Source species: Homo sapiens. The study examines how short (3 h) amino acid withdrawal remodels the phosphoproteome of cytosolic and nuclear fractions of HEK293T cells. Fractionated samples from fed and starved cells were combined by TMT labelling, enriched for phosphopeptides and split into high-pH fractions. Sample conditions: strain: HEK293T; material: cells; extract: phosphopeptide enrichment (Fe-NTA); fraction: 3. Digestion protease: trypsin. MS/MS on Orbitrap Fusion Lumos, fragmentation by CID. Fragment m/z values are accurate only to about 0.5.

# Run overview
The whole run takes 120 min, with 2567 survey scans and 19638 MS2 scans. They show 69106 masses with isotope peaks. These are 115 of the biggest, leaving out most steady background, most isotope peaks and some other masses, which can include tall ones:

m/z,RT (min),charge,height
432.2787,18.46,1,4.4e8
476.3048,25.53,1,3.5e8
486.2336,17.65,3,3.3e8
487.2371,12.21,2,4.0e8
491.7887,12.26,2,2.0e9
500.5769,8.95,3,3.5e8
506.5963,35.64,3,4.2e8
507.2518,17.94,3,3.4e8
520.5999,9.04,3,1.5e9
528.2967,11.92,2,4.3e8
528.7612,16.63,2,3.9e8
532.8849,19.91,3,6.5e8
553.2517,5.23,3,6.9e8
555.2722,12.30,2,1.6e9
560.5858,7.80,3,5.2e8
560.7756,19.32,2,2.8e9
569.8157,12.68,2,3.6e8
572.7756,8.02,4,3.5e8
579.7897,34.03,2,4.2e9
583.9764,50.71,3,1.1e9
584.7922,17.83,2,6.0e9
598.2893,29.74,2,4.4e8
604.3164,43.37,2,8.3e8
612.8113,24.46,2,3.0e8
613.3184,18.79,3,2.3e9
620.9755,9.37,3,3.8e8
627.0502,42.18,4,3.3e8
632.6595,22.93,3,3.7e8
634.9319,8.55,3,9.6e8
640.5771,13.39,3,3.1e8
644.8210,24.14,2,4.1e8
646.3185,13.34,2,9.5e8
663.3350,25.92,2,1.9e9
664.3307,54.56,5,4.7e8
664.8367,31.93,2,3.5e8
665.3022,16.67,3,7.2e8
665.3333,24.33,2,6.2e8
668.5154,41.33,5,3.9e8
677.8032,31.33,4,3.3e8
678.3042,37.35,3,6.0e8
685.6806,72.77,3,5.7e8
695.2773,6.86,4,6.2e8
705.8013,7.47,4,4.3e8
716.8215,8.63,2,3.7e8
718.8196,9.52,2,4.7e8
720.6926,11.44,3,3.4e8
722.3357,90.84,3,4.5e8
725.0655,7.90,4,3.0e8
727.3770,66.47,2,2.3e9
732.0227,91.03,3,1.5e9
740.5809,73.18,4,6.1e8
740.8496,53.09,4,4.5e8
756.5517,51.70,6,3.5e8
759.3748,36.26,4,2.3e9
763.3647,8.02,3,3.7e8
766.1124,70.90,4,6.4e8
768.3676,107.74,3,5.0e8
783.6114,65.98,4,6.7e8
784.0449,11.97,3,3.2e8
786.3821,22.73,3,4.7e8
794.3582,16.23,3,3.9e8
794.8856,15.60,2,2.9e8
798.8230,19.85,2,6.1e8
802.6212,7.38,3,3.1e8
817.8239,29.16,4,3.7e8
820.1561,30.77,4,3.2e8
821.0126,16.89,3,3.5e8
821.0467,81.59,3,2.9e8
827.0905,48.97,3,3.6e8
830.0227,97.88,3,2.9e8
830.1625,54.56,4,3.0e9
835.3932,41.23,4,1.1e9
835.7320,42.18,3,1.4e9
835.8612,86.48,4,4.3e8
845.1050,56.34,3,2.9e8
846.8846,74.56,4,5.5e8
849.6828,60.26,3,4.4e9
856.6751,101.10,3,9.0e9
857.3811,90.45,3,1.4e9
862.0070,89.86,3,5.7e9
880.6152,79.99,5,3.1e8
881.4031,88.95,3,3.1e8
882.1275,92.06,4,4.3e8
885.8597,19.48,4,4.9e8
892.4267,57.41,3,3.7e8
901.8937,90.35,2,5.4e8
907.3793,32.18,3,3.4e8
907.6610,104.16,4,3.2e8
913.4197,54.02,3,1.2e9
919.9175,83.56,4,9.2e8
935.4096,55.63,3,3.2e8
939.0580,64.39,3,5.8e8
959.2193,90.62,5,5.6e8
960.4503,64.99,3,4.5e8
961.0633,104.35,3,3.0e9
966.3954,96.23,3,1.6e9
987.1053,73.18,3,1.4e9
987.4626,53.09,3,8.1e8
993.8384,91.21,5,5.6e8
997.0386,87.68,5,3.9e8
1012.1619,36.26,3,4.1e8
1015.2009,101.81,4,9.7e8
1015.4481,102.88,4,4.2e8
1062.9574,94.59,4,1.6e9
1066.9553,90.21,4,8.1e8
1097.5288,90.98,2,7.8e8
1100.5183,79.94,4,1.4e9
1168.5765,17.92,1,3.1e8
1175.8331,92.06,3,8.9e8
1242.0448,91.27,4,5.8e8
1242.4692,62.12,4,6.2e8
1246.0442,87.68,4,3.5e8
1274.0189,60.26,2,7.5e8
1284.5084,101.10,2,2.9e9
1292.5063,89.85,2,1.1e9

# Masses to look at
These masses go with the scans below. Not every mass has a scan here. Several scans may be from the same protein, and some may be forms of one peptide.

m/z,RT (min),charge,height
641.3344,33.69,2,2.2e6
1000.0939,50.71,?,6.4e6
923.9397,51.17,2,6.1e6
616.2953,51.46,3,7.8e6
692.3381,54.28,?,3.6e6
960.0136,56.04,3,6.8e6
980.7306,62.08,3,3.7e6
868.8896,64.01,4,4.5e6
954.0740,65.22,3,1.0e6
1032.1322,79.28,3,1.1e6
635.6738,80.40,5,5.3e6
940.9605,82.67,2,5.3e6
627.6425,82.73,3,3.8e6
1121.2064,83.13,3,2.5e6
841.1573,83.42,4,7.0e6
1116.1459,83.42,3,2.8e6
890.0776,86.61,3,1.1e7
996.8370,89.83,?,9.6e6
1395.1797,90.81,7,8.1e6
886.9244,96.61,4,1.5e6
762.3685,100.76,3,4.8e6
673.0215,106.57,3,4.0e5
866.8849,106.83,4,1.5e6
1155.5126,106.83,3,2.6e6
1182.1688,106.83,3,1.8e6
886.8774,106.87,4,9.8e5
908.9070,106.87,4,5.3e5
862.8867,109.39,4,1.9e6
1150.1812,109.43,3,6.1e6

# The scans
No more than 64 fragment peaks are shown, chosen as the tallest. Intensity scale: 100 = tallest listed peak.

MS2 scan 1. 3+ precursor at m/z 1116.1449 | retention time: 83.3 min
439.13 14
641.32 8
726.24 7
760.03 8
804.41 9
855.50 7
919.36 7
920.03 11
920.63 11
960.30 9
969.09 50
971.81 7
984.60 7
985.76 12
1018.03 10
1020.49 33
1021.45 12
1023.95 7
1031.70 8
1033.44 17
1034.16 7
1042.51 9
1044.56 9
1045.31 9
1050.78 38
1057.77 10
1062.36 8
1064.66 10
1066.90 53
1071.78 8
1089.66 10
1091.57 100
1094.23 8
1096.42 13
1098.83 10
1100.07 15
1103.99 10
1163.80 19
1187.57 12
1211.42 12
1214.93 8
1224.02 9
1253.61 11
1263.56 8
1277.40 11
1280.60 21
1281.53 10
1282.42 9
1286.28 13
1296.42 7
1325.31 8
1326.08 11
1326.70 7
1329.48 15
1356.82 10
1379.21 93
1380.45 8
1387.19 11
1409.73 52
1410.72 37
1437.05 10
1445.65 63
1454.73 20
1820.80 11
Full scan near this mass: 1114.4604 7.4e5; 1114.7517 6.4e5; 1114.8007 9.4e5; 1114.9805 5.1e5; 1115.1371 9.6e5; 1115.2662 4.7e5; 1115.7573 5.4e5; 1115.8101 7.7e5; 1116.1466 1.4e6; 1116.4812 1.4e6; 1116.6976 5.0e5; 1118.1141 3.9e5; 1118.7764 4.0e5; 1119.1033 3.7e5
Putative IDs:
* [+229.1629]-GIQLYDTPYEPEGQSVDS[+79.9663]DSESTVS[+79.9663]PR isolated at M+1 (uncertain, 45%)
* [+229.1629]-GIQLYDTPYEPEGQS[+79.9663]VDSDSESTVS[+79.9663]PR isolated at M+1 (outside chance, 25%)
* [+229.1629]-GIQLYDTPYEPEGQSVDSDS[+79.9663]ESTVS[+79.9663]PR isolated at M+1 (outside chance, 15%)
Assignments for the first candidate: 1409.73 is y24²⁺ or b10; 969.09 is y17²⁺; 1020.49 is b7; 1280.60 is b9; 1163.80 is y20²⁺; 1033.44 is y18²⁺; 439.13 is y3; 1096.42 is b18-H3PO4²⁺; 1021.45 is b7 M+1; 920.63 is y16²⁺; 1820.80 is b14; 1089.66 is a8; 1281.53 is b9 M+1; 804.41 is b5; 1263.56 is b9-NH3; 641.32 is b4; 726.24 is y6; 984.60 is y18-H3PO4²⁺; 919.36 is b6; 855.50 is y7

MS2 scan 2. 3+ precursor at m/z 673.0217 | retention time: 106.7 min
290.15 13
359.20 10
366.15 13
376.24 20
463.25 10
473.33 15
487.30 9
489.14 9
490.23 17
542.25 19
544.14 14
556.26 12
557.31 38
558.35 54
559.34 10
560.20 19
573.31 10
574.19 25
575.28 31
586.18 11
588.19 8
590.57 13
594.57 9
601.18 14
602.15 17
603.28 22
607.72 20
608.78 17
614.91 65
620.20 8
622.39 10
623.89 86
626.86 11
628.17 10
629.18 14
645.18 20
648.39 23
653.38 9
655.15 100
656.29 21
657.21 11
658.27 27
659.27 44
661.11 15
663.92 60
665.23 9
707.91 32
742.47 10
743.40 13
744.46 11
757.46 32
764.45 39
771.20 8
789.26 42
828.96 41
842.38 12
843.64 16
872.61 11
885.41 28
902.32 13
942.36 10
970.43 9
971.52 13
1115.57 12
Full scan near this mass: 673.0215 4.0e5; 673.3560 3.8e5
Putative IDs:
* [+229.1629]-TIITVDQDLGELELND (probable, 90%)
Assignments: 614.91 is b9²⁺; 558.35 is b8²⁺; 789.26 is y7; 828.96 is b13²⁺; 764.45 is b12²⁺; 557.31 is b3; 707.91 is b11²⁺; 757.46 is b5; 885.41 is b14²⁺; 658.27 is b4; 603.28 is y5; 490.23 is y4; 902.32 is y8; 1115.57 is b8; 586.18 is y5-NH3; 872.61 is b6; 942.36 is b15²⁺

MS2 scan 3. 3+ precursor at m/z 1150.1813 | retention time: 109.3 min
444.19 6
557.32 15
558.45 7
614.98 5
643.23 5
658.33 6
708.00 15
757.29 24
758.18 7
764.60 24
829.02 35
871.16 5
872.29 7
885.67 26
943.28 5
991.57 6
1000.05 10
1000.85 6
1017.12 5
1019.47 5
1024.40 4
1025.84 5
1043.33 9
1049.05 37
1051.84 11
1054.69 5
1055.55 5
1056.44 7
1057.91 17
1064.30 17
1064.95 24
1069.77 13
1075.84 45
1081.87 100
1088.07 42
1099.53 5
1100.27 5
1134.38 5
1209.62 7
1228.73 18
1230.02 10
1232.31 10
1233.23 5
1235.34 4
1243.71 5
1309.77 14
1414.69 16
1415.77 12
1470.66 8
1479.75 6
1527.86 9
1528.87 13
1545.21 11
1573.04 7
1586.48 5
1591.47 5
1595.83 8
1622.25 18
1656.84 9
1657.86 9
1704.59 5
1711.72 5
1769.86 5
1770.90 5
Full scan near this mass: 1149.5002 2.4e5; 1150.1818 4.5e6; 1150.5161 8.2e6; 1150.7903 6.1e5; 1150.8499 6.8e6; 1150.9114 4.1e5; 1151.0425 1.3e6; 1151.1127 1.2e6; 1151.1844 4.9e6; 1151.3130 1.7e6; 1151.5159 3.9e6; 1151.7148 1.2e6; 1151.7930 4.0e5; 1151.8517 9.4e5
Putative IDs:
* [+229.1629]-TIITVDQDLGELELNDESS[+79.9663]DSDEEMTAVA (outside chance, 25%)
* [+229.1629]-TIITVDQDLGELELNDES[+79.9663]SDSDEEMTAVA (outside chance, 25%)
* [+229.1629]-TIITVDQDLGELELNDESSDSDEEMT[+79.9663]AVA (outside chance, 20%)
* [+229.1629]-TIITVDQDLGELELNDESSDS[+79.9663]DEEMTAVA (outside chance, 20%)
Assignments for the first candidate: 829.02 is b13²⁺; 885.67 is b14²⁺; 757.29 is b5; 764.60 is b12²⁺; 1064.95 is b17²⁺; 1228.73 is b9; 1414.69 is b11 or b23²⁺; 708.00 is b11²⁺; 557.32 is b3; 1000.05 is b16²⁺; 1657.86 is b13 M+1; 1527.86 is b12; 1656.84 is b13; 558.45 is b3 M+1; 872.29 is b6; 758.18 is b5 M+1; 658.33 is b4; 444.19 is b2; 1770.90 is b14 M+1; 1769.86 is b14; 1243.71 is b21-H3PO4²⁺

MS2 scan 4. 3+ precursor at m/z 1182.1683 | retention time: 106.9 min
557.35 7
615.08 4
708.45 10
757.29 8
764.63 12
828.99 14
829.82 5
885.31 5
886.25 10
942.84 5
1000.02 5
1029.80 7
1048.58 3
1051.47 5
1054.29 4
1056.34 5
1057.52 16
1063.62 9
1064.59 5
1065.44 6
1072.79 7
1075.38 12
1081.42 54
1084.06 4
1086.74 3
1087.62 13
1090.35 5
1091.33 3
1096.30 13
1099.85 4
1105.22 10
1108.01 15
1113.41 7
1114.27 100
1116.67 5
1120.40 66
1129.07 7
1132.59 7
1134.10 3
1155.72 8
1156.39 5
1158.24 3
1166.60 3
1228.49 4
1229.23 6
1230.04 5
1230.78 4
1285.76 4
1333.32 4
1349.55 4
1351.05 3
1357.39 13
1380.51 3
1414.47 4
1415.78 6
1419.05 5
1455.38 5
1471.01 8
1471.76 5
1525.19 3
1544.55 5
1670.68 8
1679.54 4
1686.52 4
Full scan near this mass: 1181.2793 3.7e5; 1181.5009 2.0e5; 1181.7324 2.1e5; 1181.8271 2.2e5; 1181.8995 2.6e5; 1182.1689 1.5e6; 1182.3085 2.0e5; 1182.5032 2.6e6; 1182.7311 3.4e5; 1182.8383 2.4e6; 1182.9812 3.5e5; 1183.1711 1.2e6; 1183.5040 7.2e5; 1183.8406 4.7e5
Putative IDs:
* [+229.1629]-TIITVDQDLGELELNDESS[+79.9663]DS[+79.9663]DEEM[+15.9949]TAVA (outside chance, 30%)
* [+229.1629]-TIITVDQDLGELELNDESSDS[+79.9663]DEEM[+15.9949]T[+79.9663]AVA (outside chance, 25%)
* [+229.1629]-TIITVDQDLGELELNDESS[+79.9663]DSDEEM[+15.9949]T[+79.9663]AVA (outside chance, 25%)
Assignments for the first candidate: 1108.01 is b18²⁺; 828.99 is b13²⁺; 1087.62 is a8; 764.63 is b12²⁺; 557.35 is b3; 1065.44 is y10-H3PO4; 1000.02 is b16²⁺; 1285.76 is b10

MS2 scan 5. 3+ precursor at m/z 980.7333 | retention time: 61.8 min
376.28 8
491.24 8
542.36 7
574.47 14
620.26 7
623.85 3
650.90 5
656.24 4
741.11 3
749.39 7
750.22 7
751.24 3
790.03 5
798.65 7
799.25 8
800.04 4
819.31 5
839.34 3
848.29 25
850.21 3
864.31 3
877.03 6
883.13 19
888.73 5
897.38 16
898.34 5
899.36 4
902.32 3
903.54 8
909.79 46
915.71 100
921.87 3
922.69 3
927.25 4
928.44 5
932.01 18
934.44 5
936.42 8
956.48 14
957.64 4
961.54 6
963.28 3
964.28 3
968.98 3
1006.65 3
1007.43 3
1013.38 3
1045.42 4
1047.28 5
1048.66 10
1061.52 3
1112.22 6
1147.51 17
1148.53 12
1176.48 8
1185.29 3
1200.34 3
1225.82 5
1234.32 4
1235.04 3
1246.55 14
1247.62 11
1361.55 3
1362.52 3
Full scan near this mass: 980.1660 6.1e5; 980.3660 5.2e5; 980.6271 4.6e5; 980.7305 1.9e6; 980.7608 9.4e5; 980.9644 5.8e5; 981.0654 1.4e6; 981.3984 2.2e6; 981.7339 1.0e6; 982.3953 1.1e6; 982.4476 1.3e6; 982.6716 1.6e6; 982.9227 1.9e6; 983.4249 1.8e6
Putative IDs:
* [+229.1629]-NVVNYDNVVDT[+79.9663]GS[+79.9663]ET[+79.9663]DEEDK[+229.1629] (probable, 95%)
Assignments: 1147.51 is b8; 897.38 is y12²⁺; 574.47 is b8²⁺; 1246.55 is b9; 1148.53 is b8 M+1; 1247.62 is b9 M+1; 1048.66 is b7; 799.25 is y11-H3PO4²⁺; 491.24 is y2; 1176.48 is b18-H3PO4²⁺; 376.28 is y1; 620.26 is y3; 749.39 is y4; 542.36 is b3; 650.90 is y9-H3PO4²⁺; 934.44 is b6; 1045.42 is y6; 864.31 is y5; 1061.52 is y15²⁺

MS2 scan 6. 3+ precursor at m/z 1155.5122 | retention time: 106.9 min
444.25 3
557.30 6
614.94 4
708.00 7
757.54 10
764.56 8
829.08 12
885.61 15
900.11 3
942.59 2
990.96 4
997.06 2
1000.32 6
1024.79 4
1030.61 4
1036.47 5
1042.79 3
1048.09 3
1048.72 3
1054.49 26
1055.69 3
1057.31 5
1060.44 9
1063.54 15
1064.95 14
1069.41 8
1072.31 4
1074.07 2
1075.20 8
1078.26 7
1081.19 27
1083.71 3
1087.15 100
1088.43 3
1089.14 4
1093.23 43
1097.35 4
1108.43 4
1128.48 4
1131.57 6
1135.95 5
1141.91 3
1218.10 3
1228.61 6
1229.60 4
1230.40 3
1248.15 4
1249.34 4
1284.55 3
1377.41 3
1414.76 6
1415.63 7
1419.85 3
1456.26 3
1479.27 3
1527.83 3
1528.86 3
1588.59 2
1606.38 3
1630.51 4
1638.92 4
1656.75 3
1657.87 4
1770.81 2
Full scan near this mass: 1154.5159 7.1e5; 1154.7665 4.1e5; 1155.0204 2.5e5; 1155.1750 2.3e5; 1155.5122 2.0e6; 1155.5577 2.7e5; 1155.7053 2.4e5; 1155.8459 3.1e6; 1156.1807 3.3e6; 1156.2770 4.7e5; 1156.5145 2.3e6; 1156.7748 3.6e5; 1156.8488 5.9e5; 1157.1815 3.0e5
Putative IDs:
* [+229.1629]-TIITVDQDLGELELNDESS[+79.9663]DSDEEM[+15.9949]TAVA (outside chance, 30%)
* [+229.1629]-TIITVDQDLGELELNDESSDS[+79.9663]DEEM[+15.9949]TAVA (outside chance, 30%)
* [+229.1629]-TIITVDQDLGELELNDES[+79.9663]SDSDEEM[+15.9949]TAVA (outside chance, 20%)
* [+229.1629]-TIITVDQDLGELELNDESSDSDEEM[+15.9949]T[+79.9663]AVA (outside chance, 5%)
Assignments for the first candidate: 885.61 is b14²⁺; 1064.95 is b17²⁺; 829.08 is b13²⁺; 757.54 is b5; 557.30 is b3; 1228.61 is b9; 1657.87 is b13 M+1; 1229.60 is b9 M+1; 1656.75 is b13; 1527.83 is b12; 1528.86 is b12 M+1; 1479.27 is b24²⁺; 444.25 is b2; 942.59 is b15²⁺

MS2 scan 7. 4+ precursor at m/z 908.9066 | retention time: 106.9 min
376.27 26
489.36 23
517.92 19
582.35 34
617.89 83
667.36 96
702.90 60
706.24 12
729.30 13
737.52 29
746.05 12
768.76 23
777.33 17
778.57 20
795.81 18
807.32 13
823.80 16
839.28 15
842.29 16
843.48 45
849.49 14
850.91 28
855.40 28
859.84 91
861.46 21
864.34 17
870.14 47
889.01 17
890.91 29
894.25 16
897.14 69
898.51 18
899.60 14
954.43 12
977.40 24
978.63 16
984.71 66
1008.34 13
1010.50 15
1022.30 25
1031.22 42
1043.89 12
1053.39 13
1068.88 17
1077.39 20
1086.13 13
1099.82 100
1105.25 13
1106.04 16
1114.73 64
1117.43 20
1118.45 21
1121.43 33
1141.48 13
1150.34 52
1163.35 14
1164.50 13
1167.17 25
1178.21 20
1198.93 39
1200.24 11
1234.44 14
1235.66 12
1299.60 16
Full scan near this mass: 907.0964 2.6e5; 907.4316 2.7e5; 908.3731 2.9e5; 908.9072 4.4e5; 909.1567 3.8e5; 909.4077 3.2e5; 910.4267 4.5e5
Putative IDs:
* [+229.1629]-EEM[+15.9949]AAEAGEAVAS[+79.9663]PMDDGFVSLDSPSYVLYR isolated at M+1 (probable, 85%)
Assignments: 1099.82 is y9; 859.84 is y15²⁺; 984.71 is y8; 1114.73 is y19²⁺; 1150.34 is y20²⁺; 1031.22 is y18²⁺; 1167.17 is b20²⁺; 977.40 is b7; 1117.43 is b19²⁺; 777.33 is b5; 1299.60 is y11 or y23²⁺; 1043.89 is b18²⁺; 706.24 is b4

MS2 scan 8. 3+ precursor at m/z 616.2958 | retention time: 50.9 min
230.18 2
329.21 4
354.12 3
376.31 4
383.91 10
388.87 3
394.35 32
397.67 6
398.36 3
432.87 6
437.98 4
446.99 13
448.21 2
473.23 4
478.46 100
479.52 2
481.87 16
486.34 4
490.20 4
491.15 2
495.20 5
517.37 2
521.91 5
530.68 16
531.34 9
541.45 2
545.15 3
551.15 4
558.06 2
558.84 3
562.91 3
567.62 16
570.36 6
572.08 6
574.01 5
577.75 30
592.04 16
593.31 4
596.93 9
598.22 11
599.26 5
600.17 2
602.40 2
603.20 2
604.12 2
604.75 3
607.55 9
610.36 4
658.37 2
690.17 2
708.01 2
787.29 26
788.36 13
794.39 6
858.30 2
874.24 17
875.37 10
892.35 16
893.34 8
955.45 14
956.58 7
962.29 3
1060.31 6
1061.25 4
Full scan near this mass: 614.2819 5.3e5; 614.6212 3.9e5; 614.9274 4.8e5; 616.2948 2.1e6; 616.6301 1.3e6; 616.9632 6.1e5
Putative IDs:
* [+229.1629]-VPDS[+79.9663]PSPAPSLEEGR (secure, 99%)
Assignments: 478.46 is y9²⁺; 394.35 is y7²⁺; 787.29 is y7 or b5-H2O; 874.24 is b6-H2O; 892.35 is b6; 481.87 is b8-H3PO4²⁺; 530.68 is b8²⁺ or b9-H3PO4²⁺; 955.45 is y9; 875.37 is b6-H2O M+1; 893.34 is b6 M+1; 956.58 is y9 M+1; 1060.31 is b8; 794.39 is b6-H3PO4; 495.20 is b7²⁺; 574.01 is b10-H3PO4²⁺; 490.20 is y4; 329.21 is b1; 1061.25 is b8 M+1; 604.75 is y12-H3PO4²⁺; 398.36 is a2; 603.20 is y5; 541.45 is b3; 858.30 is y8

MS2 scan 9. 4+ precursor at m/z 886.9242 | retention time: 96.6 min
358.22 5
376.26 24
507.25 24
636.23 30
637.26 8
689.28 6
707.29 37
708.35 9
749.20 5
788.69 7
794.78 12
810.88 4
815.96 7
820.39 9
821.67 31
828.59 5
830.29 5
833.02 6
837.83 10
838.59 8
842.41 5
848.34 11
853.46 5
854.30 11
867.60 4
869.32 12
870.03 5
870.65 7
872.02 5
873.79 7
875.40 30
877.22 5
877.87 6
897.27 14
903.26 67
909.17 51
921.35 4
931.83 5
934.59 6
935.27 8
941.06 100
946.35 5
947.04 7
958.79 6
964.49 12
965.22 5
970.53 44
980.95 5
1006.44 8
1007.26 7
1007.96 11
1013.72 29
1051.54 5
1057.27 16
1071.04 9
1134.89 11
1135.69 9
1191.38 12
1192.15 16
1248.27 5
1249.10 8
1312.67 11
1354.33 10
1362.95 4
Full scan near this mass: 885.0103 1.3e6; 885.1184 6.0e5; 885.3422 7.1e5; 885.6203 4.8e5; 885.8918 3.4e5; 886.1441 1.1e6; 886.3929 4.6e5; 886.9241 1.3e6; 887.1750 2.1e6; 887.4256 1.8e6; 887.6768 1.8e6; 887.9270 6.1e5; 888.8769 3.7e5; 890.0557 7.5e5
Putative IDs:
* [+229.1629]-QPS[+79.9663]K[+229.1629]EEEEEEEEEQLNQTLAEMK[+229.1629] (probable, 95%)
Assignments: 707.29 is y4; 636.23 is y3; 376.26 is y1; 507.25 is y2; 1191.38 is b15²⁺; 1134.89 is b14²⁺; 1312.67 is b17²⁺; 1354.33 is b18-H2O²⁺; 708.35 is y4 M+1; 1071.04 is b13²⁺; 820.39 is y5; 1006.44 is b12²⁺; 637.26 is y3 M+1; 689.28 is y4-H2O; 828.59 is b10-H3PO4²⁺; 1362.95 is b18²⁺; 921.35 is y6

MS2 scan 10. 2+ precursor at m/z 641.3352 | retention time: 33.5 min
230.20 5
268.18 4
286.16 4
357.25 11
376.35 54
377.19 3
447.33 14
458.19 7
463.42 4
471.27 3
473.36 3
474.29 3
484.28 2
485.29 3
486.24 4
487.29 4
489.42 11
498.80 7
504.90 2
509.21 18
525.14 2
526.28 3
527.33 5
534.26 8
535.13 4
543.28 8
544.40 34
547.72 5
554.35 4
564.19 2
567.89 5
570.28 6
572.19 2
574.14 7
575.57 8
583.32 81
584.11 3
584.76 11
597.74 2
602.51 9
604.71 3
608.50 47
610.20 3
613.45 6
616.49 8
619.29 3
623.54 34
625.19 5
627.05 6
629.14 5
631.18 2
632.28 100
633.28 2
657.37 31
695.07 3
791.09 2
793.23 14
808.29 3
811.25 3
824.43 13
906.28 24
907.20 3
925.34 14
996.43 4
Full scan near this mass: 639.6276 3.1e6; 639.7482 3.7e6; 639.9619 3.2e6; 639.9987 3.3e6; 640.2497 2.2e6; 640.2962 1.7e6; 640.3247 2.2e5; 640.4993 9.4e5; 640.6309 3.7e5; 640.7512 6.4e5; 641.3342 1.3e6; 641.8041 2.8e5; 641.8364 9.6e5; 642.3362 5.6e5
Putative IDs:
* [+42.0106]-ATAATS[+79.9663]PALK[+229.1629] (secure, 99%)
Assignments: 632.28 is prec-H2O²⁺; 376.35 is y1; 657.37 is y4; 906.28 is b9; 925.34 is y6; 793.23 is b8; 824.43 is y5; 584.76 is y9²⁺; 489.42 is y2; 357.25 is b4; 534.26 is y8²⁺; 543.28 is y3-NH3; 458.19 is b5; 625.19 is b6; 527.33 is b6-H3PO4; 286.16 is b3; 996.43 is y7; 268.18 is b3-H2O; 907.20 is b9 M+1; 808.29 is b9-H3PO4; 471.27 is y2-H2O; 377.19 is y1 M+1

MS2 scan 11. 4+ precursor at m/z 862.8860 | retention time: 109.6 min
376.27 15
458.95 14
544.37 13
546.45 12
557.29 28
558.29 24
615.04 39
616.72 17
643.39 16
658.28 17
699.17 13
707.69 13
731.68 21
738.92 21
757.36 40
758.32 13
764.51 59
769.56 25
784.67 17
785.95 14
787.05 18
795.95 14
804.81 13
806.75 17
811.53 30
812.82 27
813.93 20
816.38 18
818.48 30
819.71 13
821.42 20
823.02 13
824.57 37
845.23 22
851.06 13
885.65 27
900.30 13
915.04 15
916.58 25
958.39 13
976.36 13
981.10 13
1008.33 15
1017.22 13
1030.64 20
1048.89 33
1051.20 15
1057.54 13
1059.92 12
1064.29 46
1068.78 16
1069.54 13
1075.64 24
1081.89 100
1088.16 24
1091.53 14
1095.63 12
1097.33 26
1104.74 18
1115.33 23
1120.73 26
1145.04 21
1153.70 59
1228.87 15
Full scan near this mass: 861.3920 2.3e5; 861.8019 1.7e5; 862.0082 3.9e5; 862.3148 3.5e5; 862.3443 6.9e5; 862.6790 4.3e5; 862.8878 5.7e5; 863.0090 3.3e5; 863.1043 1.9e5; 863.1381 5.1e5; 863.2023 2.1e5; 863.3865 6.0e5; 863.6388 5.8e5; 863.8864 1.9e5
Putative IDs:
* [+229.1629]-TIITVDQDLGELELNDESSDS[+79.9663]DEEMTAVA (outside chance, 20%)
* [+229.1629]-TIITVDQDLGELELNDESS[+79.9663]DSDEEMTAVA (outside chance, 15%)
* [+229.1629]-TIITVDQDLGELELNDES[+79.9663]SDSDEEMTAVA (outside chance, 15%)
* [+229.1629]-TIITVDQDLGELELNDESSDSDEEMT[+79.9663]AVA (outside chance, 10%)
Assignments for the first candidate: 764.51 is b12²⁺; 1064.29 is b17²⁺; 757.36 is b5; 615.04 is b9²⁺; 557.29 is b3; 885.65 is b14²⁺; 1115.33 is b8; 658.28 is b4; 758.32 is b5 M+1

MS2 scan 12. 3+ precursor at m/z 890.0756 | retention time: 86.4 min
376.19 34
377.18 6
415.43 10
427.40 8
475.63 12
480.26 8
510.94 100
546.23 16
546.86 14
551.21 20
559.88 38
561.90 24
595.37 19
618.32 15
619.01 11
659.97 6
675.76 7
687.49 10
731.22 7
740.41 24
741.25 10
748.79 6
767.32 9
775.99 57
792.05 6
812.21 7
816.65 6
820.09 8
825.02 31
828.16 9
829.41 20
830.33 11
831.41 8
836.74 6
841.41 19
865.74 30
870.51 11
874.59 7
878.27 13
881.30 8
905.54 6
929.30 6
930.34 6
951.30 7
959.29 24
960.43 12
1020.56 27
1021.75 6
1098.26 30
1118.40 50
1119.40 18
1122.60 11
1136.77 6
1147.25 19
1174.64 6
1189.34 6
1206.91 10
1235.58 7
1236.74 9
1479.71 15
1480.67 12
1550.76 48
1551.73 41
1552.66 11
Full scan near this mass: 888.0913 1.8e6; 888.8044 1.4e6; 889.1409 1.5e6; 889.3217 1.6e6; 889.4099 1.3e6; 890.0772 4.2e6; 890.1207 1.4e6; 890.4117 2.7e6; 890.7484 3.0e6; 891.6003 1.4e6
Putative IDs:
* [+229.1629]-YSAPPDVYLDEAPS[+79.9663]S[+79.9663]PDVK[+229.1629] (secure, 99%)
Assignments: 510.94 is y7-H3PO4²⁺ or y6²⁺; 775.99 is b12²⁺; 1118.40 is y7; 1550.76 is b12; 1551.73 is b12 M+1; 559.88 is y7²⁺; 376.19 is y1; 1098.26 is b18-H3PO4²⁺; 1020.56 is y7-H3PO4; 740.41 is b11²⁺; 561.90 is b8²⁺; 959.29 is b7; 551.21 is b3; 595.37 is y8²⁺; 1147.25 is b18²⁺; 1119.40 is y7 M+1; 546.23 is y8-H3PO4²⁺; 618.32 is b9²⁺; 1479.71 is b11; 1480.67 is b11 M+1; 960.43 is b7 M+1; 1122.60 is b8; 687.49 is y4; 767.32 is b12-H2O²⁺ or b12-NH3²⁺; 480.26 is b2; 1235.58 is b9; 731.22 is b11-H2O²⁺; 675.76 is b10²⁺; 1189.34 is y8; 659.97 is y9²⁺; 1021.75 is y7-H3PO4 M+1; 377.18 is y1 M+1

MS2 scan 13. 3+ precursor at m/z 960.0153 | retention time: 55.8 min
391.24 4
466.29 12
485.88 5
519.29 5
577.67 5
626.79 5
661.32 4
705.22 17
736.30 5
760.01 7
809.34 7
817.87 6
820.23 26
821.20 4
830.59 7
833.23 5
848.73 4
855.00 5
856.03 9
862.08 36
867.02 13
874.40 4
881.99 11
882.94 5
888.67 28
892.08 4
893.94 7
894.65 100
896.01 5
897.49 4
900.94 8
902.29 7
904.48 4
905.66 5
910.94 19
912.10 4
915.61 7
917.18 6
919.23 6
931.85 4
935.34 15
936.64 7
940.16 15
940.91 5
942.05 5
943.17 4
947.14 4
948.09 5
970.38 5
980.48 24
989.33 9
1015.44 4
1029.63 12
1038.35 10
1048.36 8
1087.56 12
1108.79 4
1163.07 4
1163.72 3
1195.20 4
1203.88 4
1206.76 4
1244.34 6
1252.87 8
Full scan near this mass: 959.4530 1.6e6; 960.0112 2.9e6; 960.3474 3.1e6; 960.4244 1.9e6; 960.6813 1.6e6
Putative IDs:
* [+229.1629]-VHPYEDS[+79.9663]DS[+79.9663]S[+79.9663]EDEVDWQDTR (probable, 95%)
Assignments: 862.08 is y13-H2O²⁺; 820.23 is y6; 980.48 is b13²⁺; 705.22 is y5; 867.02 is b12-H3PO4²⁺; 1029.63 is b14²⁺; 1087.56 is b15²⁺; 466.29 is b2; 1038.35 is b15-H3PO4²⁺; 1252.87 is b18-H3PO4²⁺; 1048.36 is y8; 809.34 is b11-H3PO4²⁺; 902.29 is y7-NH3; 1244.34 is b17²⁺; 970.38 is b6; 519.29 is y4; 905.66 is y14-H3PO4²⁺; 577.67 is b8-H3PO4²⁺; 821.20 is y6 M+1; 661.32 is b9-H3PO4²⁺; 391.24 is y3; 1206.76 is y18²⁺

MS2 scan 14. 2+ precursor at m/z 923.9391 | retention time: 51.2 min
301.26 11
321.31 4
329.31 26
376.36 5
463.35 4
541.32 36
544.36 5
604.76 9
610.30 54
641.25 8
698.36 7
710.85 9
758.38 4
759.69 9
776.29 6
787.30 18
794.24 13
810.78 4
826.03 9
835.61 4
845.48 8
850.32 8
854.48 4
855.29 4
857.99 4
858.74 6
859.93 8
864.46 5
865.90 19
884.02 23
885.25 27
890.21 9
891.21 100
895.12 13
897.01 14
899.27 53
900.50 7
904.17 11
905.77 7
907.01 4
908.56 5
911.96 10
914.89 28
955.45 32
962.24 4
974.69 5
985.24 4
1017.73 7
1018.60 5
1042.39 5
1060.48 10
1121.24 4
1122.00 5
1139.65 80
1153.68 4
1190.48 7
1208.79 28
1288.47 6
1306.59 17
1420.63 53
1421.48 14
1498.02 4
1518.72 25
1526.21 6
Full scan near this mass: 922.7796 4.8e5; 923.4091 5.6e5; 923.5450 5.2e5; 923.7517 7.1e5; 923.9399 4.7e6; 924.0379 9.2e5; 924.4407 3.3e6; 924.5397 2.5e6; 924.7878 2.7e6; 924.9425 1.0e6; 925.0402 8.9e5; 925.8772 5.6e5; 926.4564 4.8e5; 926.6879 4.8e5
Same neutral mass as scan 8, at another charge and at about the same time. Shared peaks include scan 8's b1, b3, b8 and y9.
Putative IDs:
* [+229.1629]-VPDS[+79.9663]PSPAPSLEEGR (secure, 98%)
Assignments: 1139.65 is y11; 610.30 is b4-H3PO4; 1420.63 is y14-H3PO4; 541.32 is b3; 955.45 is y9; 914.89 is prec-H2O²⁺; 1208.79 is y12-H3PO4; 329.31 is b1; 1518.72 is y14; 787.30 is y7 or b5-H2O; 1306.59 is y12; 794.24 is b6-H3PO4; 301.26 is a1; 1060.48 is b8; 759.69 is y14²⁺; 604.76 is y12-H3PO4²⁺; 710.85 is y14-H3PO4²⁺; 1288.47 is y12-H2O; 864.46 is a6

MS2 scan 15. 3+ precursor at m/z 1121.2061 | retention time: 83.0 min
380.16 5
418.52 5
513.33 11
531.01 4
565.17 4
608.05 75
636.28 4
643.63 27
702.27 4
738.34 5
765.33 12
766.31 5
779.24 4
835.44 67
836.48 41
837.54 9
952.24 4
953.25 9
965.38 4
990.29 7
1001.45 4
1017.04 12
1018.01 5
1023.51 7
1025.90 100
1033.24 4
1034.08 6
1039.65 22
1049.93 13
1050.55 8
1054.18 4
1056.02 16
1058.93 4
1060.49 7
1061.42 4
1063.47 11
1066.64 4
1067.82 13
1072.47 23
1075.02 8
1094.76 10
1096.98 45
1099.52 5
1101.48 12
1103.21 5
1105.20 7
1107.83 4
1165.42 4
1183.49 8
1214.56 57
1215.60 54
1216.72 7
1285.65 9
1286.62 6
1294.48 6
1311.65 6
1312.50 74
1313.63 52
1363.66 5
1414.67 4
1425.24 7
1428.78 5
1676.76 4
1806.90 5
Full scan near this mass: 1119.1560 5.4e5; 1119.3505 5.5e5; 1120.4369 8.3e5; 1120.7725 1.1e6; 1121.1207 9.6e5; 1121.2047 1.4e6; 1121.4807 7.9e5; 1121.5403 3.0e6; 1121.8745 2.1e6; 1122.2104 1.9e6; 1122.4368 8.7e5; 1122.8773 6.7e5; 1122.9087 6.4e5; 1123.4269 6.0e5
Putative IDs:
* [+229.1629]-SVVES[+79.9663]DQEEPPGLEAAEAPGPQPPQPLQR (favoured, 75%)
* [+229.1629]-S[+79.9663]VVESDQEEPPGLEAAEAPGPQPPQPLQR (outside chance, 15%)
Assignments for the first candidate: 1025.90 is y20²⁺ or b18-H3PO4²⁺; 608.05 is y11²⁺; 1312.50 is b9; 835.44 is y7; 1214.56 is y11 or b9-H3PO4; 1313.63 is b9 M+1; 836.48 is y7 M+1; 643.63 is y12²⁺; 513.33 is y4; 1285.65 is y12; 1183.49 is b8; 1060.49 is y9; 1311.65 is b10-H3PO4; 1286.62 is y12 M+1; 1294.48 is b9-H2O; 738.34 is y6; 1099.52 is y10-H2O; 1414.67 is y13; 1061.42 is y9 M+1; 1165.42 is b8-H2O; 1676.76 is b13; 531.01 is y9²⁺; 965.38 is b16-H2O²⁺

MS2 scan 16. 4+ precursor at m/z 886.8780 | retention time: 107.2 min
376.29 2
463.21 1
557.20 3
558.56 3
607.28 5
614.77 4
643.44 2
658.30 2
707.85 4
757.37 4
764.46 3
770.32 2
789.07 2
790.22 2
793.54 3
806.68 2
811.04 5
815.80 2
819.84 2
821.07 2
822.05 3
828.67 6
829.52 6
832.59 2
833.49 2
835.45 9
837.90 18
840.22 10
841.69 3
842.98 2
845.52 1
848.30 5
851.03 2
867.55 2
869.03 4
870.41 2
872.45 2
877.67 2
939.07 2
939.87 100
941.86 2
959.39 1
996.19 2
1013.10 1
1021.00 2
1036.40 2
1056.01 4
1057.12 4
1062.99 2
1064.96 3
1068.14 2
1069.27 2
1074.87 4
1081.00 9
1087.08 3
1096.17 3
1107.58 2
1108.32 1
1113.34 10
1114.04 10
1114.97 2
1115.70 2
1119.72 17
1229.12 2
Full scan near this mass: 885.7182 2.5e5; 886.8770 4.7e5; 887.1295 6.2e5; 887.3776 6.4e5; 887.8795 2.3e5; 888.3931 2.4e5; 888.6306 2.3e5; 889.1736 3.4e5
Putative IDs:
* [+229.1629]-TIITVDQDLGELELNDESS[+79.9663]DS[+79.9663]DEEM[+15.9949]TAVA (outside chance, 20%)
* [+229.1629]-TIITVDQDLGELELNDES[+79.9663]SDS[+79.9663]DEEM[+15.9949]TAVA (outside chance, 15%)
* [+229.1629]-TIITVDQDLGELELNDES[+79.9663]S[+79.9663]DSDEEM[+15.9949]TAVA (outside chance, 15%)
* [+229.1629]-TIITVDQDLGELELNDESS[+79.9663]DSDEEM[+15.9949]T[+79.9663]AVA (outside chance, 15%)
Assignments for the first candidate: 757.37 is b5; 872.45 is b6; 658.30 is b4

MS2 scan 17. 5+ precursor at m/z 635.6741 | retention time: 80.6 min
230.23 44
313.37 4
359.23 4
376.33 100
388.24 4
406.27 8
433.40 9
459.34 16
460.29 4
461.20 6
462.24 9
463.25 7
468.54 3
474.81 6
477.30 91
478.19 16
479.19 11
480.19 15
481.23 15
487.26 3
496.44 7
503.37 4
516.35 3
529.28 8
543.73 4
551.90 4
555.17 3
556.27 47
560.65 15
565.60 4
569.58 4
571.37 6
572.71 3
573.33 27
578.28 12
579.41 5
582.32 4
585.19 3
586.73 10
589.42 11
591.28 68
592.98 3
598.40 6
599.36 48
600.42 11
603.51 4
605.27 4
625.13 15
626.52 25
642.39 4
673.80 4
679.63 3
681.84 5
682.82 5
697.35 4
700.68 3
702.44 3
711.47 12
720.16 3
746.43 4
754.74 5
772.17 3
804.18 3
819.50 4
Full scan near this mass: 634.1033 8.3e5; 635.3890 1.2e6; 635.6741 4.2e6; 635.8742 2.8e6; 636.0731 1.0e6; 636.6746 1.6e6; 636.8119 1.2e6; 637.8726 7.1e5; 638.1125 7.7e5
Putative IDs:
* [+229.1629]-ALDIS[+79.9663]LS[+79.9663]SGEEDEGDEEDSTAGTTK[+229.1629] (uncertain, 40%)
* [+229.1629]-ALDIS[+79.9663]LSS[+79.9663]GEEDEGDEEDSTAGTTK[+229.1629] (outside chance, 30%)
* [+229.1629]-ALDISLS[+79.9663]S[+79.9663]GEEDEGDEEDSTAGTTK[+229.1629] (outside chance, 15%)
Assignments for the first candidate: 376.33 is y1; 477.30 is y2; 459.34 is y2-H2O; 478.19 is y2 M+1; 711.47 is b5-H3PO4 or y12-H2O²⁺; 578.28 is y3; 529.28 is b3; 579.41 is y3 M+1; 642.39 is b4

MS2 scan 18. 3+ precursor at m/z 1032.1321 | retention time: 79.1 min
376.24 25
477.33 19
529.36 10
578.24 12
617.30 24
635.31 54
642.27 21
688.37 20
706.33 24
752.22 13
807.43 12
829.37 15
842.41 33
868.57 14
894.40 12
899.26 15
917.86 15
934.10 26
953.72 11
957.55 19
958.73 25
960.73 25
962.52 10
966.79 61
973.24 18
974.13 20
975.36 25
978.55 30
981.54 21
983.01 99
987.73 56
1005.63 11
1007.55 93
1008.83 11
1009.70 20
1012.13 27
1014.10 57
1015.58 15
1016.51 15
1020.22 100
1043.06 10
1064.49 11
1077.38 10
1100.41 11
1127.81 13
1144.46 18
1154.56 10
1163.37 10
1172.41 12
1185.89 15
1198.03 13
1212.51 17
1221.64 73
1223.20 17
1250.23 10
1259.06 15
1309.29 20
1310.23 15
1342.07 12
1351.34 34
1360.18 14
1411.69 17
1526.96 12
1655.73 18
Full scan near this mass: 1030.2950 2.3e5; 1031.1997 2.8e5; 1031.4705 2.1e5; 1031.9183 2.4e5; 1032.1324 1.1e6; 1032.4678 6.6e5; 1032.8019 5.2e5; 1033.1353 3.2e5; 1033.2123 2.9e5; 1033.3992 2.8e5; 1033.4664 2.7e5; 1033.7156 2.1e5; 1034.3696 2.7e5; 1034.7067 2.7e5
Putative IDs:
* [+229.1629]-ALDISLSS[+79.9663]GEEDEGDEEDSTAGTTK[+229.1629] (uncertain, 45%)
* [+229.1629]-ALDIS[+79.9663]LSSGEEDEGDEEDSTAGTTK[+229.1629] (outside chance, 30%)
* [+229.1629]-ALDISLS[+79.9663]SGEEDEGDEEDSTAGTTK[+229.1629] (outside chance, 25%)
Assignments for the first candidate: 1221.64 is b21-H2O²⁺; 635.31 is y4; 842.41 is b6 or y14²⁺; 376.24 is y1; 706.33 is y5; 617.30 is y4-H2O; 642.27 is b4; 688.37 is y5-H2O; 477.33 is y2; 1144.46 is b19²⁺; 1655.73 is b13; 1411.69 is b11; 1185.89 is b20-H2O²⁺; 1259.06 is b22²⁺; 1360.18 is b24²⁺; 578.24 is y3; 807.43 is y6; 894.40 is y7; 962.52 is y16-H2O²⁺; 529.36 is b3

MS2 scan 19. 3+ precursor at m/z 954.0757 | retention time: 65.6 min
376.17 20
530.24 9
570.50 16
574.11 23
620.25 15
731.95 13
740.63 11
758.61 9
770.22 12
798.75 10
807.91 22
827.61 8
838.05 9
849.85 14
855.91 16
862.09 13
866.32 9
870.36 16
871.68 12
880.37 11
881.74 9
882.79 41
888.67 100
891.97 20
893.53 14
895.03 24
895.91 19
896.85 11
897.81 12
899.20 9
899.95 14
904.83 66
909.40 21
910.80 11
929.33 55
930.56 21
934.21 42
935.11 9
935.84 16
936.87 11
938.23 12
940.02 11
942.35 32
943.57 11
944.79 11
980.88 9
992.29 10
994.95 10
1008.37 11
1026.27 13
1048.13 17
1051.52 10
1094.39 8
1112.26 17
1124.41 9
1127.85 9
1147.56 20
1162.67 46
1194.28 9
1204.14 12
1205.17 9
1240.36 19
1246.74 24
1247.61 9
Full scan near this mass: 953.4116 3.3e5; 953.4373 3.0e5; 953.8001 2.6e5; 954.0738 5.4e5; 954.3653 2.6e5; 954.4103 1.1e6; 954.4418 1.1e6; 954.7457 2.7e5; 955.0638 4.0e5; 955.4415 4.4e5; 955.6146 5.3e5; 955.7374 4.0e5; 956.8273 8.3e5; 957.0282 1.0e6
Against scan 5, the neutral mass is about 79.97 Da lighter. Recurring here: scan 5's b6, b8, b9, y1 and y3.
Putative IDs:
* [+229.1629]-NVVNYDNVVDT[+79.9663]GS[+79.9663]ETDEEDK[+229.1629] (uncertain, 50%)
* [+229.1629]-NVVNYDNVVDTGS[+79.9663]ET[+79.9663]DEEDK[+229.1629] (outside chance, 30%)
* [+229.1629]-NVVNYDNVVDT[+79.9663]GSET[+79.9663]DEEDK[+229.1629] (outside chance, 5%)
Assignments for the first candidate: 934.21 is b6; 1246.74 is b9; 807.91 is y11²⁺; 1147.56 is b8; 376.17 is y1; 620.25 is y3; 935.11 is b6 M+1; 1247.61 is b9 M+1; 1094.39 is y7

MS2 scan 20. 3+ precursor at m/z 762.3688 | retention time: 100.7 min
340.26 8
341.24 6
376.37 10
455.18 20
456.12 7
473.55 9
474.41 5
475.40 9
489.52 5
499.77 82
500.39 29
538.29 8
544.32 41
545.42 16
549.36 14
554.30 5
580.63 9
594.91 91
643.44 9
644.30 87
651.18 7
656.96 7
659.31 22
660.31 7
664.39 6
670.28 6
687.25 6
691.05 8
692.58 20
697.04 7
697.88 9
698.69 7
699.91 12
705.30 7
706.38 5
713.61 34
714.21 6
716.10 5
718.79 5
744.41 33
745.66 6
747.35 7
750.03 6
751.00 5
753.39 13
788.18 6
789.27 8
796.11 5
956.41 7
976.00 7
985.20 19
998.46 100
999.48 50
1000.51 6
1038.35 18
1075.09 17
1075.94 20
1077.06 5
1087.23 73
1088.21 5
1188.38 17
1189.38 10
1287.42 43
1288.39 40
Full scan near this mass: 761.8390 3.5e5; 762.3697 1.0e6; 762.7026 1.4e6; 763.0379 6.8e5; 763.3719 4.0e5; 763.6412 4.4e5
Putative IDs:
* [+229.1629]-S[+79.9663]DDDGFEIVPIEDPAK[+229.1629] (secure, 99%)
Assignments: 998.46 is y7; 594.91 is b8²⁺; 644.30 is b9²⁺; 499.77 is y7²⁺; 999.48 is y7 M+1; 1287.42 is b9; 544.32 is y3; 1288.39 is b9 M+1; 744.41 is y11²⁺; 659.31 is y4; 692.58 is b10²⁺; 1188.38 is b8; 545.42 is y3 M+1; 549.36 is y8²⁺; 376.37 is y1; 1189.38 is b8 M+1; 473.55 is b6²⁺; 538.29 is b7²⁺; 660.31 is y4 M+1; 714.21 is a4; 670.28 is y10²⁺

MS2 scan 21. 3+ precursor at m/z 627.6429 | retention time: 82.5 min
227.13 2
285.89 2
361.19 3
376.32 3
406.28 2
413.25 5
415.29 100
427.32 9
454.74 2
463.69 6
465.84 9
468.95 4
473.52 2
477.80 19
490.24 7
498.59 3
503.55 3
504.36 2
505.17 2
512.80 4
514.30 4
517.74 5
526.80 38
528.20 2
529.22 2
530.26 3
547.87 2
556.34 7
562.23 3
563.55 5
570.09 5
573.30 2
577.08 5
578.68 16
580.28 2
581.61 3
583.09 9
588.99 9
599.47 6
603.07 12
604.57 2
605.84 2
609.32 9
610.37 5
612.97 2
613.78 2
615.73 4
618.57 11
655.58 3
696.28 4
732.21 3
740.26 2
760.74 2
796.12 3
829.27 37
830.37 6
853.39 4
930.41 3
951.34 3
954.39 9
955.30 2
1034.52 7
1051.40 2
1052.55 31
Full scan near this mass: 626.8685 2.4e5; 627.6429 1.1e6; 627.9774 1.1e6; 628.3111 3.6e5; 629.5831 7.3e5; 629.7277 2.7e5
Putative IDs:
* [+229.1629]-VLNDS[+79.9663]LTPEIEADR (secure, 99%)
Assignments: 415.29 is y7²⁺; 526.80 is b7²⁺; 829.27 is y7; 1052.55 is b7; 477.80 is b7-H3PO4²⁺; 427.32 is b6-H3PO4²⁺; 465.84 is y8²⁺; 556.34 is b3; 1034.52 is b7-H2O; 490.24 is y4; 830.37 is y7 M+1; 853.39 is b6-H3PO4; 361.19 is y3; 930.41 is y8; 605.84 is y10²⁺

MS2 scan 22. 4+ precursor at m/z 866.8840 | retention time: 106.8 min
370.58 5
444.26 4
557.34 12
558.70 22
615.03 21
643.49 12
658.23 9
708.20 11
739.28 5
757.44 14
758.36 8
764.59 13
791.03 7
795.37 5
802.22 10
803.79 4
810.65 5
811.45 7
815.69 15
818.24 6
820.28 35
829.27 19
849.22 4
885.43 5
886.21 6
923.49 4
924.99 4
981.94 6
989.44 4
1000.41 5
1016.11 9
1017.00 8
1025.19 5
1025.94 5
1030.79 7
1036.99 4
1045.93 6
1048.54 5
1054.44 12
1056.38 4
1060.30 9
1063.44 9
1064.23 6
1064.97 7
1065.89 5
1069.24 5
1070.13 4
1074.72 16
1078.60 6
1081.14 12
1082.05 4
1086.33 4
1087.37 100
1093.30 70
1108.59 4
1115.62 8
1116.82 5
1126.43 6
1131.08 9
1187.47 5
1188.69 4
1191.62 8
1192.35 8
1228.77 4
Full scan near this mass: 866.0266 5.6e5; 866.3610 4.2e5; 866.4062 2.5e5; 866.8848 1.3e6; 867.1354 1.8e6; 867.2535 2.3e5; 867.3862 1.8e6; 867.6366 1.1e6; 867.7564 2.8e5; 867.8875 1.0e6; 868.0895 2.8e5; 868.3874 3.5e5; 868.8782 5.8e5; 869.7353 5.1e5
Putative IDs:
* [+229.1629]-TIITVDQDLGELELNDES[+79.9663]SDSDEEM[+15.9949]TAVA (outside chance, 30%)
* [+229.1629]-TIITVDQDLGELELNDESS[+79.9663]DSDEEM[+15.9949]TAVA (outside chance, 25%)
* [+229.1629]-TIITVDQDLGELELNDESSDS[+79.9663]DEEM[+15.9949]TAVA (outside chance, 20%)
* [+229.1629]-TIITVDQDLGELELNDESSDSDEEM[+15.9949]T[+79.9663]AVA (outside chance, 10%)
Assignments for the first candidate: 615.03 is b9²⁺; 757.44 is b5; 764.59 is b12²⁺; 557.34 is b3; 643.49 is b10²⁺; 658.23 is b4; 1191.62 is b19²⁺; 1115.62 is b8; 758.36 is b5 M+1; 1116.82 is b8 M+1; 885.43 is b14²⁺; 1228.77 is b9; 444.26 is b2

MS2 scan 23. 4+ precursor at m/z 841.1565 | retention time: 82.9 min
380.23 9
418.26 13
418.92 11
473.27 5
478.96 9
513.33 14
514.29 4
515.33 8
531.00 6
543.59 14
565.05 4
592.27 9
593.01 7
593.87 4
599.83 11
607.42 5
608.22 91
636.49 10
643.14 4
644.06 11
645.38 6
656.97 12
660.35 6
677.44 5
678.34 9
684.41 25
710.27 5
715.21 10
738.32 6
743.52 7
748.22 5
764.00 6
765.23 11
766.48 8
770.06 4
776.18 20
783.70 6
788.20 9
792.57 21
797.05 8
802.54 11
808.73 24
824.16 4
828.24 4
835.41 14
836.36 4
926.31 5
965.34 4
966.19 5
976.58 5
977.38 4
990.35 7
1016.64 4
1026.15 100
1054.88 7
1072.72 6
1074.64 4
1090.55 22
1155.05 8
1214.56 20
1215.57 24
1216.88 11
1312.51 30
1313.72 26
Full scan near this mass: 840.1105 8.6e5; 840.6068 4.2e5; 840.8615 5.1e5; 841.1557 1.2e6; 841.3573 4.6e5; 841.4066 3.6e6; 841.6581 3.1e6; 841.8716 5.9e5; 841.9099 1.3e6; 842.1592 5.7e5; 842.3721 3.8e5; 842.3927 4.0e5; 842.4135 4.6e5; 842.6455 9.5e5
Putative IDs:
* [+229.1629]-SVVES[+79.9663]DQEEPPGLEAAEAPGPQPPQPLQR (probable, 95%)
* [+229.1629]-S[+79.9663]VVESDQEEPPGLEAAEAPGPQPPQPLQR (outside chance, 5%)
Assignments for the first candidate: 608.22 is y11²⁺ or b9-H3PO4²⁺; 1312.51 is b9 or b23²⁺; 1215.57 is b22-H3PO4²⁺; 1090.55 is y21²⁺; 1214.56 is y11 or b9-H3PO4; 835.41 is y7; 513.33 is y4; 418.26 is y7²⁺; 592.27 is b8²⁺; 1155.05 is y22²⁺; 515.33 is b3; 743.52 is y14²⁺; 738.32 is y6; 926.31 is b6; 514.29 is y4 M+1; 836.36 is y7 M+1; 965.34 is b16-H2O²⁺

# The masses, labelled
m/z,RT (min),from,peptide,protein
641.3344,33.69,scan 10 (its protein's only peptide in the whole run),[+42.0106]-ATAATS[+79.9663]PALK[+229.1629],COG1 (rests on one peptide)
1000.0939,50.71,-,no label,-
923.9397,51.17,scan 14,[+229.1629]-VPDS[+79.9663]PSPAPSLEEGR,DACH1
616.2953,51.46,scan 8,[+229.1629]-VPDS[+79.9663]PSPAPSLEEGR,DACH1
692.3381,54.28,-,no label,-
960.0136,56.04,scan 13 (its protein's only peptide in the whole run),[+229.1629]-VHPYEDS[+79.9663]DS[+79.9663]S[+79.9663]EDEVDWQDTR,RIOK3 (rests on one peptide)
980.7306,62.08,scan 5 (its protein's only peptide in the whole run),[+229.1629]-NVVNYDNVVDT[+79.9663]GS[+79.9663]ET[+79.9663]DEEDK[+229.1629],ZEB2 (rests on one peptide)
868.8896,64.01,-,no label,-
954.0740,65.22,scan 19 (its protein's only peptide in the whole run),[+229.1629]-NVVNYDNVVDT[+79.9663]GS[+79.9663]ETDEEDK[+229.1629] (site uncertain),ZEB2 (rests on one peptide)
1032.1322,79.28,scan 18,[+229.1629]-ALDISLSS[+79.9663]GEEDEGDEEDSTAGTTK[+229.1629] (site uncertain),FTSJ3
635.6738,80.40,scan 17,[+229.1629]-ALDIS[+79.9663]LS[+79.9663]SGEEDEGDEEDSTAGTTK[+229.1629] (site uncertain),FTSJ3
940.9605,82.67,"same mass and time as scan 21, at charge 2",[+229.1629]-VLNDS[+79.9663]LTPEIEADR,DACH1
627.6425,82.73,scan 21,[+229.1629]-VLNDS[+79.9663]LTPEIEADR,DACH1
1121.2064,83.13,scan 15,[+229.1629]-SVVES[+79.9663]DQEEPPGLEAAEAPGPQPPQPLQR (site uncertain),WNK2
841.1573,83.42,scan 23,[+229.1629]-SVVES[+79.9663]DQEEPPGLEAAEAPGPQPPQPLQR (site uncertain),WNK2
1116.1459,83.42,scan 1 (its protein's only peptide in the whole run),[+229.1629]-GIQLYDTPYEPEGQSVDS[+79.9663]DSESTVS[+79.9663]PR isolated at M+1 (site uncertain),SHB (rests on one peptide)
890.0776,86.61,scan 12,[+229.1629]-YSAPPDVYLDEAPS[+79.9663]S[+79.9663]PDVK[+229.1629],WNK2
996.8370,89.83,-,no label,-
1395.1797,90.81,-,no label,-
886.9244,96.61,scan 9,[+229.1629]-QPS[+79.9663]K[+229.1629]EEEEEEEEEQLNQTLAEMK[+229.1629],FTSJ3
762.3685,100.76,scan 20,[+229.1629]-S[+79.9663]DDDGFEIVPIEDPAK[+229.1629],FTSJ3
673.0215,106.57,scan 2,[+229.1629]-TIITVDQDLGELELND,TMA16
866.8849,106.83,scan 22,[+229.1629]-TIITVDQDLGELELNDES[+79.9663]SDSDEEM[+15.9949]TAVA (site uncertain),TMA16
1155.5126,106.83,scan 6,[+229.1629]-TIITVDQDLGELELNDESS[+79.9663]DSDEEM[+15.9949]TAVA (site uncertain),TMA16
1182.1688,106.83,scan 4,[+229.1629]-TIITVDQDLGELELNDESS[+79.9663]DS[+79.9663]DEEM[+15.9949]TAVA (only a guess),"TMA16, if the peptide is right"
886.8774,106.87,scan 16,[+229.1629]-TIITVDQDLGELELNDESS[+79.9663]DS[+79.9663]DEEM[+15.9949]TAVA (only a guess),"TMA16, if the peptide is right"
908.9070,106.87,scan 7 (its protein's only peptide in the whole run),[+229.1629]-EEM[+15.9949]AAEAGEAVAS[+79.9663]PMDDGFVSLDSPSYVLYR isolated at M+1,FNTA (rests on one peptide)
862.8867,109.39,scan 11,[+229.1629]-TIITVDQDLGELELNDESSDS[+79.9663]DEEMTAVA (only a guess),"TMA16, if the peptide is right"
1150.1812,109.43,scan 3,[+229.1629]-TIITVDQDLGELELNDESS[+79.9663]DSDEEMTAVA (site uncertain),TMA16

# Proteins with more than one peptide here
- Scans 2, 3, 6 and 22: 2 peptides of Translation machinery-associated protein 16 (TMA16, Q96EY4). These scans cover residues 175-203 of its 203 residues. Scans 4, 11 and 16 may belong here too.
- Scans 8, 14 and 21: 2 peptides of Dachshund homolog 1 (DACH1, Q9UI36). These scans cover residues 488-502 and 721-734 of its 758 residues.
- Scans 9, 17, 18 and 20: 3 peptides of pre-rRNA 2'-O-ribose RNA methyltransferase FTSJ3 (FTSJ3, Q8IY81). These scans cover residues 329-376 and 644-659 of its 847 residues.
- Scans 12, 15 and 23: 2 peptides of Serine/threonine-protein kinase WNK2 (WNK2, Q9Y3S1). These scans cover residues 45-73 and 1804-1822 of its 2297 residues.